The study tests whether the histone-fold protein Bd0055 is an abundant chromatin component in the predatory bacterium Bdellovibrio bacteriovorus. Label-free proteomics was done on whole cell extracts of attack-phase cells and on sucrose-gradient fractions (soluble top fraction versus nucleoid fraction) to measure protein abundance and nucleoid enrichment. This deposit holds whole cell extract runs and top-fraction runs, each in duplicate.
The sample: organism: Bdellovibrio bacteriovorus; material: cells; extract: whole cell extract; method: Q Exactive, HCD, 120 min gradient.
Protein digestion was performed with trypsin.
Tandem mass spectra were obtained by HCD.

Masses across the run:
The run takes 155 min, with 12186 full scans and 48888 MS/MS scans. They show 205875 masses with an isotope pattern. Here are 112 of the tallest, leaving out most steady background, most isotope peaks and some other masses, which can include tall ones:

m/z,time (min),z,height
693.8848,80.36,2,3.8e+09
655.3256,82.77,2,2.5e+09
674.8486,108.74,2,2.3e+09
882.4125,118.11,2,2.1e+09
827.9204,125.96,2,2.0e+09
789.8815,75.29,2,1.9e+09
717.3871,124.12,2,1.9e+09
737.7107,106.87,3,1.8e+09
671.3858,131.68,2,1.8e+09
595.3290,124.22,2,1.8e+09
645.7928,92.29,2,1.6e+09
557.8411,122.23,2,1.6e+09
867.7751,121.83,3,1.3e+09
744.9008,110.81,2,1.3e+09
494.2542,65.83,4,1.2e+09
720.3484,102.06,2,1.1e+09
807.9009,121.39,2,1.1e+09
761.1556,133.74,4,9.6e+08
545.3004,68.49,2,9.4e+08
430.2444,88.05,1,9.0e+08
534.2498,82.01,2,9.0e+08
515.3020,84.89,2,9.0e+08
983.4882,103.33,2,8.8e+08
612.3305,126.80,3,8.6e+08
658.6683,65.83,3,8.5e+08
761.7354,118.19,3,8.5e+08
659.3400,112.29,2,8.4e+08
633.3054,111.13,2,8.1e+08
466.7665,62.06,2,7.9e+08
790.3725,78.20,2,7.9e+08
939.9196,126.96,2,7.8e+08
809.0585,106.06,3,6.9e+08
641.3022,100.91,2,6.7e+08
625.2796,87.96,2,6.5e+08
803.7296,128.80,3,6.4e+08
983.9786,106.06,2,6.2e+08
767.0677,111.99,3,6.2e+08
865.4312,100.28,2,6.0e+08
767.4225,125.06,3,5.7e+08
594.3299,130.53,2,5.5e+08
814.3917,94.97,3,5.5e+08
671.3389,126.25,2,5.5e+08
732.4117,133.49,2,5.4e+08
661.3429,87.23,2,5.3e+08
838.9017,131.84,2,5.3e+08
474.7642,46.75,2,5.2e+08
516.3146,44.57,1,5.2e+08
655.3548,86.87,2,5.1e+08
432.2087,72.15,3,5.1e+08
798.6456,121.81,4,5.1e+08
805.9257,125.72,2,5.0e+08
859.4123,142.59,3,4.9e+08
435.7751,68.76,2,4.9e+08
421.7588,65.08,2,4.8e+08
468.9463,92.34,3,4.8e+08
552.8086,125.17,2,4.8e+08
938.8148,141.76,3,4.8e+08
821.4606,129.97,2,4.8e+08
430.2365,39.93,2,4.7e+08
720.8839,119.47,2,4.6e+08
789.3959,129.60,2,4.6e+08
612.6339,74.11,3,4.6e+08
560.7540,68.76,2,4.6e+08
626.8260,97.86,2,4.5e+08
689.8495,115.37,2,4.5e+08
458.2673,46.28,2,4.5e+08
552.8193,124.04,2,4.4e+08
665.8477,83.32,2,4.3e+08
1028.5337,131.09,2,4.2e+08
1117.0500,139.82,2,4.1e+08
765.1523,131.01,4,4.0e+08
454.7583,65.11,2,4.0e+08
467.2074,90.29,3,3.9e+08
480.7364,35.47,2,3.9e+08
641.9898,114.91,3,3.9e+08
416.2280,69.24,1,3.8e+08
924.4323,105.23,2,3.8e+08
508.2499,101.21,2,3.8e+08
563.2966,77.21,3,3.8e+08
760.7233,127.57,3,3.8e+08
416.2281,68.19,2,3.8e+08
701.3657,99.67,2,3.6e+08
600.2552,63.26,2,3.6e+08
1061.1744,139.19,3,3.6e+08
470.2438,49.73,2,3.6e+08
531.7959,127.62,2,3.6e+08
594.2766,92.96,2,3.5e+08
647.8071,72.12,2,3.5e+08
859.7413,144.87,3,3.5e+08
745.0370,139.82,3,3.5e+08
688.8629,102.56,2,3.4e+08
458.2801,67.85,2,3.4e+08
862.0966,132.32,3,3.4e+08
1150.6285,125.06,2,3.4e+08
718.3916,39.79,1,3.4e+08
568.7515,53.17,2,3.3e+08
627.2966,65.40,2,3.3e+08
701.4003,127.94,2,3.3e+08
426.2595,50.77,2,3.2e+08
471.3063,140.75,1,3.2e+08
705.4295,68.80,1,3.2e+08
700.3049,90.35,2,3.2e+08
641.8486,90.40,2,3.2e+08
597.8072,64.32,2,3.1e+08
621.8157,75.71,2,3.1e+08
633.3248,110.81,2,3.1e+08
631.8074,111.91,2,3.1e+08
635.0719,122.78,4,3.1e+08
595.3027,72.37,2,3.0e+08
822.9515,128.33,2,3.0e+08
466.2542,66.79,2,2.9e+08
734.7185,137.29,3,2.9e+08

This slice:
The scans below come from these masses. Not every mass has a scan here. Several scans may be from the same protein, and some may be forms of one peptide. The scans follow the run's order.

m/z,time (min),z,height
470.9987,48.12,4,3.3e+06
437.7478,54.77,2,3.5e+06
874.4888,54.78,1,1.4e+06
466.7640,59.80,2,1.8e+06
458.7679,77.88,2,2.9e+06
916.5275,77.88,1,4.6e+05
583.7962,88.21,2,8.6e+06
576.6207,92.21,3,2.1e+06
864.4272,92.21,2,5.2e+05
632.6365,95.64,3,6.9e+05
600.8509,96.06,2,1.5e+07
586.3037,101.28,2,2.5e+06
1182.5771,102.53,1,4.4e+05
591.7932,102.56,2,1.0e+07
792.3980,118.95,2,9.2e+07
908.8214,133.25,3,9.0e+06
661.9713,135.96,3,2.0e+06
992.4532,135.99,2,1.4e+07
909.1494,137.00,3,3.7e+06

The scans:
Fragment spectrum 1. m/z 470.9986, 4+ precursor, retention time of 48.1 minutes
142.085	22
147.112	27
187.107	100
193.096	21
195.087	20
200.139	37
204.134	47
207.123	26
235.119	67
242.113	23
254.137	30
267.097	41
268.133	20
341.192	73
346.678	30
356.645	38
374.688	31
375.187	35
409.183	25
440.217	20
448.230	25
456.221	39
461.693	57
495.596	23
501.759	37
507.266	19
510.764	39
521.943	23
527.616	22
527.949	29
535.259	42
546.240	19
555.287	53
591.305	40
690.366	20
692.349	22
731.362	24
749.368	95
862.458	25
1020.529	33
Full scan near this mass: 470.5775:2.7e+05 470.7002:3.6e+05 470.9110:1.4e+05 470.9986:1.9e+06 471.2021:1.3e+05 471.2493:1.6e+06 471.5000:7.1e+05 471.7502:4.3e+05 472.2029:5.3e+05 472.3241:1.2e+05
Annotated peaks: nothing assigned
Likeliest peptide: no confident match

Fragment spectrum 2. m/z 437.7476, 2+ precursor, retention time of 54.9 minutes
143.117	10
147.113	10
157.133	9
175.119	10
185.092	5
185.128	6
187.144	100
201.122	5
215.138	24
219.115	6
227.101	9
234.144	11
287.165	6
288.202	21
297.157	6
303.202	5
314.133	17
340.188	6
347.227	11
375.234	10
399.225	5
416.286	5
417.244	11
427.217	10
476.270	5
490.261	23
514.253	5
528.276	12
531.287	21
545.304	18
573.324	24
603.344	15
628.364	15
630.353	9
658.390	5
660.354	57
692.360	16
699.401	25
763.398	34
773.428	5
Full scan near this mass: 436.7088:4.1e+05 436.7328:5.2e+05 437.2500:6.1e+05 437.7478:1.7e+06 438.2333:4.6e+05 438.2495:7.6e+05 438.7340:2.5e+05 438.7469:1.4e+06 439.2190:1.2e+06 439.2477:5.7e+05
Annotated peaks: 147.113 = y1, 234.144 = y2, 347.227 = y3, 476.270 = y4, 573.324 = y5, 287.165 = y5^2+, 660.354 = y6, 215.138 = b2, 399.225 = b4, 187.144 = a2, 185.092 = int. SP, 201.122 = int. LS, 227.101 = int. PE, 314.133 = int. SPE, 340.188 = int. PEL, 427.217 = int. LSPE
Likeliest peptide: TLSPELSK
Probability: 0.99
Protein: PLD phosphodiesterase domain-containing protein (Bd3603, Q6MHE6)

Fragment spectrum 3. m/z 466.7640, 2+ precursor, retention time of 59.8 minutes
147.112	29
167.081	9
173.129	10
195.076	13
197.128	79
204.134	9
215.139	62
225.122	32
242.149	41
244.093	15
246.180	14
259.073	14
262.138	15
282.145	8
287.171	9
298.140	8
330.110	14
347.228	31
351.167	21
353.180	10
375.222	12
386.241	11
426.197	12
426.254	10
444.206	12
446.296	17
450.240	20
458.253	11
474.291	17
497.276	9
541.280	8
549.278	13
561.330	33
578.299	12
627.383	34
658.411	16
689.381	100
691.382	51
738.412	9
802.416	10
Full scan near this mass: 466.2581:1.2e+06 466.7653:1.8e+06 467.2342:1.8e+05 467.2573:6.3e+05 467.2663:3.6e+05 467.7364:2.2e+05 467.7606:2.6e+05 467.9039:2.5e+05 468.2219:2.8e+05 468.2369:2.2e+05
Annotated peaks: 147.112 = y1, 204.134 = y2, 351.167 = y3, 450.240 = y4, 578.299 = y5, 691.382 = y6, 242.149 = b2, 287.171 = y3-64, 386.241 = y4-64, 627.383 = y6-64, 802.416 = y7-17, 225.122 = b2-17, 458.253 = p-17^2+
Likeliest peptide: LQLQVM[+15.9949]GK
Probability: 0.99
Protein: PLD phosphodiesterase domain-containing protein (Bd3603, Q6MHE6)

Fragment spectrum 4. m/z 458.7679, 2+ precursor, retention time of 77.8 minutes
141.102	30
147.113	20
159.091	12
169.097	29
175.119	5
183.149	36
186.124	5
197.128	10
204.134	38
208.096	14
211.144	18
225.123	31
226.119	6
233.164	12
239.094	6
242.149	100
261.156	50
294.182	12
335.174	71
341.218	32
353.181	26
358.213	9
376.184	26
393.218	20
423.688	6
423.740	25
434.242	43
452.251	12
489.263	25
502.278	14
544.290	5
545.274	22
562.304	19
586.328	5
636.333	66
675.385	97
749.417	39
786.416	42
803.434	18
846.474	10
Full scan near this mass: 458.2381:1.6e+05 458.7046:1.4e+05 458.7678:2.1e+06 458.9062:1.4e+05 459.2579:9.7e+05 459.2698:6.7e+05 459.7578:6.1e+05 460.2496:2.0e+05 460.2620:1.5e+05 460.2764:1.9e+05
Relative to scan 3, the neutral mass is about 15.99 Da lighter. The peaks in common include scan 3's b2, y1 and y2. Shifted by that mass: scan 3's y3 to 335.174, y4 to 434.242, y5 to 562.304, y6 to 675.385.
Annotated peaks: 147.113 = y1, 204.134 = y2, 335.174 = y3, 434.242 = y4, 562.304 = y5, 675.385 = y6, 242.149 = b2, 186.124 = y2-18, 545.274 = y5-17, 786.416 = y7-17, 225.123 = b2-17, 341.218 = int. LQV
Likeliest peptide: LQLQVMGK
Probability: 0.99
Protein: PLD phosphodiesterase domain-containing protein (Bd3603, Q6MHE6)
Another precursor seems to contribute: APIFLDNK, 2+, precursor 459.26. Ions: 169.097 = b2, 261.156 = y2, 376.184 = y3, 489.263 = y4, 636.333 = y5, 749.417 = y6, 846.474 = y7

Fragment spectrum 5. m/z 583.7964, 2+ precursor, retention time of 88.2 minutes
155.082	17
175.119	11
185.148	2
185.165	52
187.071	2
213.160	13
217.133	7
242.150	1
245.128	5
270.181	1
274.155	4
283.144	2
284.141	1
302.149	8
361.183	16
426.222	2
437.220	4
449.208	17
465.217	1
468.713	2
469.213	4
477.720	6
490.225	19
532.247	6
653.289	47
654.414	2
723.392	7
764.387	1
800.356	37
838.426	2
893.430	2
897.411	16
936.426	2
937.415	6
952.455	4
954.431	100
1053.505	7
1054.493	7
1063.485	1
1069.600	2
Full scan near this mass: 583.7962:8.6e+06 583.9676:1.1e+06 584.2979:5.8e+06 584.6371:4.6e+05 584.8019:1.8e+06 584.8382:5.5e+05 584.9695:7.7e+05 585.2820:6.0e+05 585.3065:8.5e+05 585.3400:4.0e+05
Annotated peaks: 175.119 = y1, 361.183 = y3, 490.225 = y4, 653.289 = y5, 800.356 = y6, 897.411 = y7, 449.208 = y7^2+, 954.431 = y8, 477.720 = y8^2+, 1053.505 = y9, 213.160 = b2, 270.181 = b3, 936.426 = y8-18, 468.713 = y8-18^2+, 185.165 = a2, 155.082 = int. GP, 187.071 = int. EG, 217.133 = int. PF-28, 245.128 = int. PF, 302.149 = int. GPF, 465.217 = int. GPFY
Likeliest peptide: LVGPFYEGER
Probability: 0.99
Protein: PLD phosphodiesterase domain-containing protein (Bd3603, Q6MHE6)

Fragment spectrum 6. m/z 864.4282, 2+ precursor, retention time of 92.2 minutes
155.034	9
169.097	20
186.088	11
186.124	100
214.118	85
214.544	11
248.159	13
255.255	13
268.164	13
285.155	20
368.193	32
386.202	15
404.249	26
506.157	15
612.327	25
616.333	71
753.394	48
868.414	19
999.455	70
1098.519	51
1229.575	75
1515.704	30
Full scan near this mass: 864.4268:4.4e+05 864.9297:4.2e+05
Annotated peaks: 248.159 = y2, 404.249 = y4, 616.333 = y6, 753.394 = y7, 868.414 = y8, 999.455 = y9, 1098.519 = y10, 1229.575 = y11, 214.118 = b2, 285.155 = b3, 386.202 = b4, 368.193 = b4-18, 186.124 = a2
Likeliest peptide: NVATLMVMDHPDVGTK
Probability: 0.99
Protein: Mannose-1-phosphate guanyltransferase (Bd0153, Q6MRD5)

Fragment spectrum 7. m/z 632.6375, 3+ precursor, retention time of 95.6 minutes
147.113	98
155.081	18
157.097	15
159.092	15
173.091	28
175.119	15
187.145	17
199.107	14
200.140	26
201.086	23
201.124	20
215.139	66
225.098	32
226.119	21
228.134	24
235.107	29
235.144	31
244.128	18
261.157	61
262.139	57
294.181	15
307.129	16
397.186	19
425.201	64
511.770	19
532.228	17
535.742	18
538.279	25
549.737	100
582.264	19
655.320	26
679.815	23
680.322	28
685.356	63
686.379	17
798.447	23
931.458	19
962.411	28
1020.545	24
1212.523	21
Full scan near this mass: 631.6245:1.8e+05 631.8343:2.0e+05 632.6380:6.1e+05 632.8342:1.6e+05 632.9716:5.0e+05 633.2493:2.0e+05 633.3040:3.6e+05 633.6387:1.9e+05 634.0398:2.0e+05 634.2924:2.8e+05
Annotated peaks: 147.113 = y1, 262.139 = y2, 425.201 = y3, 538.279 = y4, 685.356 = y5, 798.447 = y6, 201.086 = b2, 549.737 = b9^2+, 679.815 = b11^2+, 244.128 = y2-18, 173.091 = a2, 225.098 = int. SH, 680.322 = b11^2+ isotope
Likeliest peptide: AESHIYMEHLFIYDK
Probability: 0.99
Protein: PLD phosphodiesterase domain-containing protein (Bd3603, Q6MHE6)

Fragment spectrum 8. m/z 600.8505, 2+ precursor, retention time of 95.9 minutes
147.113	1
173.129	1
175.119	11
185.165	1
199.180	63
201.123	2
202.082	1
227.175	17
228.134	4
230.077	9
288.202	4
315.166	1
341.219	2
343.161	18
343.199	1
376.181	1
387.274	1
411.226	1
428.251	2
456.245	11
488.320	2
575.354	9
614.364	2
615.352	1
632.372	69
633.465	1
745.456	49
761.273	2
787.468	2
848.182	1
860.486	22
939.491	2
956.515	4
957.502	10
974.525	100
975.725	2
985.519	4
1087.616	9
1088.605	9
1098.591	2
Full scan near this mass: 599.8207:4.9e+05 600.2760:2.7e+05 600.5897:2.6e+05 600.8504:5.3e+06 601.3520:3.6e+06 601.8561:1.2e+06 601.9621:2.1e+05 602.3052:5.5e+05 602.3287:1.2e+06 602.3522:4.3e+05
Annotated peaks: 175.119 = y1, 288.202 = y2, 387.274 = y3, 488.320 = y4, 575.354 = y5, 632.372 = y6, 745.456 = y7, 860.486 = y8, 974.525 = y9, 1087.616 = y10, 227.175 = b2, 341.219 = b3, 456.245 = b4, 614.364 = y6-18, 615.352 = y6-17, 956.515 = y9-18, 957.502 = y9-17, 199.180 = a2, 428.251 = a4, 173.129 = int. TV-28, 201.123 = int. TV, 202.082 = int. ND-28, 228.134 = int. IN, 230.077 = int. ND, 343.161 = int. IND
Likeliest peptide: IINDLGSTVLR
Probability: 0.99
Protein: PLD phosphodiesterase domain-containing protein (Bd3603, Q6MHE6)

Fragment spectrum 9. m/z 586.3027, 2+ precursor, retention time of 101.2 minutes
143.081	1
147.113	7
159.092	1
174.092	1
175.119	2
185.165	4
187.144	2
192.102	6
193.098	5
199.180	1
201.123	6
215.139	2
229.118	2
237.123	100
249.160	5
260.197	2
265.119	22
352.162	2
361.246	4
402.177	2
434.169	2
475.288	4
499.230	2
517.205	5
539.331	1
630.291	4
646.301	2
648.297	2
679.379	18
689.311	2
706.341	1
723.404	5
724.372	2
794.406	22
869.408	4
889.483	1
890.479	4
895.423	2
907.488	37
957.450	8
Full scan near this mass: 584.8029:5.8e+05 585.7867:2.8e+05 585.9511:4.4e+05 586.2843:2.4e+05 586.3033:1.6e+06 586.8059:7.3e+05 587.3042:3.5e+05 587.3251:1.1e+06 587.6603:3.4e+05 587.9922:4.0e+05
Annotated peaks: 147.113 = y1, 260.197 = y2, 361.246 = y3, 475.288 = y4, 679.379 = y6, 794.406 = y7, 907.488 = y8, 265.119 = b2, 889.483 = y8-18, 237.123 = a2, 187.144 = int. TI-28, 201.123 = int. LD-28, 215.139 = int. TI, 229.118 = int. LD, 434.169 = int. DGFN
Likeliest peptide: TYLDGFNTIK
Probability: 0.99
Protein: 3-methyl-2-oxobutanoate hydroxymethyltransferase (panB, Q6MHI3)

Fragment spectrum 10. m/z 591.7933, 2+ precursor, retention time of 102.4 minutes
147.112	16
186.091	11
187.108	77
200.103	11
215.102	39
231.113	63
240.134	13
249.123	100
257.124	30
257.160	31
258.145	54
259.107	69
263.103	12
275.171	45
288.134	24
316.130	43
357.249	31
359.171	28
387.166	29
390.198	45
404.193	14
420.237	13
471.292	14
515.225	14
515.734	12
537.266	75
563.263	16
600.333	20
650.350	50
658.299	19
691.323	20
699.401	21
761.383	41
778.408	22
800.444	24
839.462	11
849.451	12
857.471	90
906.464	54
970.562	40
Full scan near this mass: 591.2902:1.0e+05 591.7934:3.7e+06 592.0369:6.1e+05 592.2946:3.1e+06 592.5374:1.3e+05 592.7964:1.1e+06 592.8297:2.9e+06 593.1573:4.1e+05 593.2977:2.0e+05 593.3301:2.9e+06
Annotated peaks: 147.112 = y1, 275.171 = y2, 390.198 = y3, 537.266 = y4, 650.350 = y5, 778.408 = y6, 849.451 = y7, 906.464 = y8, 257.160 = y2-18, 258.145 = y2-17, 761.383 = y6-17, 259.107 = b2-18, 316.130 = b3-18, 387.166 = b4-18, 515.225 = b5-18, 249.123 = a2, 200.103 = int. AQ, 257.124 = int. GAQ, 263.103 = int. FD, 404.193 = int. FGAQ
Likeliest peptide: EFGAQLFDQK
Probability: 0.99
Protein: PLD phosphodiesterase domain-containing protein (Bd3603, Q6MHE6)

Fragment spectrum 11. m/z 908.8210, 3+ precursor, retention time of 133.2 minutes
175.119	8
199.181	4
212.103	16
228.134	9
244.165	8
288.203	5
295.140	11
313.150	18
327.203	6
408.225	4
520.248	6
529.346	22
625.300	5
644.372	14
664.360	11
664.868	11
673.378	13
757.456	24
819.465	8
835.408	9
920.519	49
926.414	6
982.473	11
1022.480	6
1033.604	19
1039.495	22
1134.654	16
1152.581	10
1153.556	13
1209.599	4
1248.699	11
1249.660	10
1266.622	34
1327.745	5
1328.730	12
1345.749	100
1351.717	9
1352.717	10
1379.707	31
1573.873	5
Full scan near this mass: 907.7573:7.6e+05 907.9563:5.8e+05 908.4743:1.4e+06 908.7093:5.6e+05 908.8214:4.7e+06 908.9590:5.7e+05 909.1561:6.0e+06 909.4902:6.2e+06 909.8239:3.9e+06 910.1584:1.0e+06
Annotated peaks: 175.119 = y1, 288.203 = y2, 529.346 = y4, 644.372 = y5, 757.456 = y6, 920.519 = y7, 1033.604 = y8, 1134.654 = y9, 1248.699 = y10, 1345.749 = y11, 673.378 = y11^2+, 835.408 = b8, 982.473 = b9, 1039.495 = b10, 520.248 = b10^2+, 1152.581 = b11, 1209.599 = b12, 1266.622 = b13, 1379.707 = b14, 1327.745 = y11-18, 1328.730 = y11-17, 664.868 = y11-17^2+, 625.300 = b13-17^2+, 199.181 = a2, 1351.717 = a14, 212.103 = int. PN, 228.134 = int. GLG, 295.140 = int. PNT-18, 313.150 = int. PNT, 1352.717 = a14 isotope
Likeliest peptide: ILADHNGNFGLGGLPNTLYLDQLLR
Probability: 0.99
Protein: PLD phosphodiesterase domain-containing protein (Bd3603, Q6MHE6)

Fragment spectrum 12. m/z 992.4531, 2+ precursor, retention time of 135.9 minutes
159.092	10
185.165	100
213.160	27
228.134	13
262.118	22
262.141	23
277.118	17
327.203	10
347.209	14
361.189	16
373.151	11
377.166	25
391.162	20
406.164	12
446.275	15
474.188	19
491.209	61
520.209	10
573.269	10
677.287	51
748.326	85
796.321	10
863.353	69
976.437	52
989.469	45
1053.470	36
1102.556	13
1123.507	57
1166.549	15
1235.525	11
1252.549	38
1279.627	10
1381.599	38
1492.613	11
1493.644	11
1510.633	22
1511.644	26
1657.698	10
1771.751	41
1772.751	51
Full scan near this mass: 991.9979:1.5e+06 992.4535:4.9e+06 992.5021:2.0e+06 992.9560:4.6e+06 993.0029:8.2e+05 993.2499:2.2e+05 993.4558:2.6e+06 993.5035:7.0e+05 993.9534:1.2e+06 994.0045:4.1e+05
Annotated peaks: 262.141 = y2, 377.166 = y3, 491.209 = y4, 677.287 = y5, 748.326 = y6, 863.353 = y7, 976.437 = y8, 1123.507 = y9, 1252.549 = y10, 1381.599 = y11, 1510.633 = y12, 1657.698 = y13, 1771.751 = y15, 213.160 = b2, 327.203 = b4, 474.188 = y4-17, 1235.525 = y10-17, 1492.613 = y12-18, 185.165 = a2, 228.134 = int. IGG, 262.118 = int. GGF, 277.118 = int. FE, 373.151 = int. DAW, 391.162 = int. GGFE, 406.164 = int. FEE, 159.092 = imm(W), 1511.644 = y12 isotope, 1772.751 = y15 isotope
Likeliest peptide: VIGGFEEEFLDAWNDDK
Probability: 0.99
Protein: PLD phosphodiesterase domain-containing protein (Bd3603, Q6MHE6)

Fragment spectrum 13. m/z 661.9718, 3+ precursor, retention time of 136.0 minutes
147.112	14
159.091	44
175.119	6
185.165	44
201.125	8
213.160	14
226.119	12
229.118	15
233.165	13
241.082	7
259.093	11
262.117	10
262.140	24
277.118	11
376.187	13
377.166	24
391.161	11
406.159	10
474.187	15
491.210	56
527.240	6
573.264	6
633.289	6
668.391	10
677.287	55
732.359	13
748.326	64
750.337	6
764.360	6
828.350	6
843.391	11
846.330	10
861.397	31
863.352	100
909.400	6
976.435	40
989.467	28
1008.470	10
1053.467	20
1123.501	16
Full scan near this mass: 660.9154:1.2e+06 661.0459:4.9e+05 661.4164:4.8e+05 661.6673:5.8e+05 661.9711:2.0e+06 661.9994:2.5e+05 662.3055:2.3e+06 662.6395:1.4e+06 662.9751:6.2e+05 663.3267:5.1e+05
Same neutral mass as scan 12, at another charge and at about the same time. Shared peaks include scan 12's y2, y3, y4, y5, y6, y7, y8 and y9.
Annotated peaks: 147.112 = y1, 262.140 = y2, 377.166 = y3, 491.210 = y4, 677.287 = y5, 748.326 = y6, 863.352 = y7, 976.435 = y8, 1123.501 = y9, 213.160 = b2, 732.359 = b7, 861.397 = b8, 1008.470 = b9, 474.187 = y4-17, 846.330 = y7-17, 843.391 = b8-18, 185.165 = a2, 201.125 = int. LD-28, 229.118 = int. LD, 241.082 = int. EE-18, 259.093 = int. EE, 262.117 = int. GGF, 277.118 = int. FE, 376.187 = int. FLD, 391.161 = int. GGFE, 406.159 = int. FEE, 159.091 = imm(W)
Likeliest peptide: VIGGFEEEFLDAWNDDK
Probability: 0.99
Protein: PLD phosphodiesterase domain-containing protein (Bd3603, Q6MHE6)

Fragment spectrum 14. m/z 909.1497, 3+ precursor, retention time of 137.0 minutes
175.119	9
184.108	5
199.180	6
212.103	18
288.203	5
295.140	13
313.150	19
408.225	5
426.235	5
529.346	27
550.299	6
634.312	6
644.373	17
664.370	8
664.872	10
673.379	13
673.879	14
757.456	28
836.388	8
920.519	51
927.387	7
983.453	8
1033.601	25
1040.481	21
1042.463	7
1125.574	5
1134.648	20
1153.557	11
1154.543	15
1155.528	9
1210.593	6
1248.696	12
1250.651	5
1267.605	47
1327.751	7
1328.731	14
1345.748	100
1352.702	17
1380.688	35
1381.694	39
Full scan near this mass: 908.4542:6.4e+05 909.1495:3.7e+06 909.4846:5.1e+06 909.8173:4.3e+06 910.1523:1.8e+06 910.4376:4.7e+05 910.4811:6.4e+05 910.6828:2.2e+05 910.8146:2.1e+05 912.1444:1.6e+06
Relative to scan 11, the neutral mass is about 0.99 Da heavier. Recurring here: scan 11's y5, y6, y7, y8, y9, y10, y11 and y11^2+. Moved by the same mass: scan 11's b8 to 836.388, b9 to 983.453, b10 to 1040.481, b11 to 1153.557, b12 to 1210.593.
Annotated peaks: 175.119 = y1, 288.203 = y2, 529.346 = y4, 644.373 = y5, 757.456 = y6, 920.519 = y7, 1033.601 = y8, 1134.648 = y9, 1248.696 = y10, 1345.748 = y11, 673.379 = y11^2+, 550.299 = b5, 836.388 = b8, 983.453 = b9, 1040.481 = b10, 1153.557 = b11, 1210.593 = b12, 1267.605 = b13, 634.312 = b13^2+, 1380.688 = b14, 1328.731 = y11-17, 664.370 = y11-18^2+, 664.872 = y11-17^2+, 199.180 = a2, 1125.574 = a11, 1352.702 = a14, 184.108 = int. PN-28, 212.103 = int. PN, 295.140 = int. PNT-18, 313.150 = int. PNT, 426.235 = int. LPNT, 673.879 = y11^2+ isotope, 1381.694 = b14 isotope
Likeliest peptide: ILADHN[+0.9840]GNFGLGGLPNTLYLDQLLR
Probability: 0.75
Close rivals: ILADHNGN[+0.9840]FGLGGLPNTLYLDQLLR (prob. 0.20)
These differ only in where the modification sits.
Protein: PLD phosphodiesterase domain-containing protein (Bd3603, Q6MHE6)

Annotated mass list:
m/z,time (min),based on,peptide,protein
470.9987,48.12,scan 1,unknown,-
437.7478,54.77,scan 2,TLSPELSK,PLD phosphodiesterase domain-containing protein (Q6MHE6)
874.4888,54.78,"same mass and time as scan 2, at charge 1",TLSPELSK,PLD phosphodiesterase domain-containing protein (Q6MHE6)
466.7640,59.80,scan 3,LQLQVM[+15.9949]GK,PLD phosphodiesterase domain-containing protein (Q6MHE6)
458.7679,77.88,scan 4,LQLQVMGK,PLD phosphodiesterase domain-containing protein (Q6MHE6)
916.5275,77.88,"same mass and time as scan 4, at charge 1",LQLQVMGK,PLD phosphodiesterase domain-containing protein (Q6MHE6)
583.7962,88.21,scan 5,LVGPFYEGER,PLD phosphodiesterase domain-containing protein (Q6MHE6)
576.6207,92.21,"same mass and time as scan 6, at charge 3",NVATLMVMDHPDVGTK,Mannose-1-phosphate guanyltransferase (Q6MRD5)
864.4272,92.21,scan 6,NVATLMVMDHPDVGTK,Mannose-1-phosphate guanyltransferase (Q6MRD5)
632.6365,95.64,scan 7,AESHIYMEHLFIYDK,PLD phosphodiesterase domain-containing protein (Q6MHE6)
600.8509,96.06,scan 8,IINDLGSTVLR,PLD phosphodiesterase domain-containing protein (Q6MHE6)
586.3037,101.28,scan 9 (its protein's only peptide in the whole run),TYLDGFNTIK,panB (rests on one peptide)
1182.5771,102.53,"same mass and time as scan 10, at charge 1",EFGAQLFDQK,PLD phosphodiesterase domain-containing protein (Q6MHE6)
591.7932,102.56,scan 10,EFGAQLFDQK,PLD phosphodiesterase domain-containing protein (Q6MHE6)
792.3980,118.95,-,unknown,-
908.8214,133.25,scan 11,ILADHNGNFGLGGLPNTLYLDQLLR,PLD phosphodiesterase domain-containing protein (Q6MHE6)
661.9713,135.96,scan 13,VIGGFEEEFLDAWNDDK,PLD phosphodiesterase domain-containing protein (Q6MHE6)
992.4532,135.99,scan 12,VIGGFEEEFLDAWNDDK,PLD phosphodiesterase domain-containing protein (Q6MHE6)
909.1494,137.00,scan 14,ILADHN[+0.9840]GNFGLGGLPNTLYLDQLLR (site uncertain),PLD phosphodiesterase domain-containing protein (Q6MHE6)

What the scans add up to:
- Scans 2, 3, 4, 5, 7, 8, 10, 11, 12, 13 and 14: 8 peptides of PLD phosphodiesterase domain-containing protein (Bd3603, Q6MHE6). These scans cover residues 496-510, 530-554 and 613-676 of its 684 residues.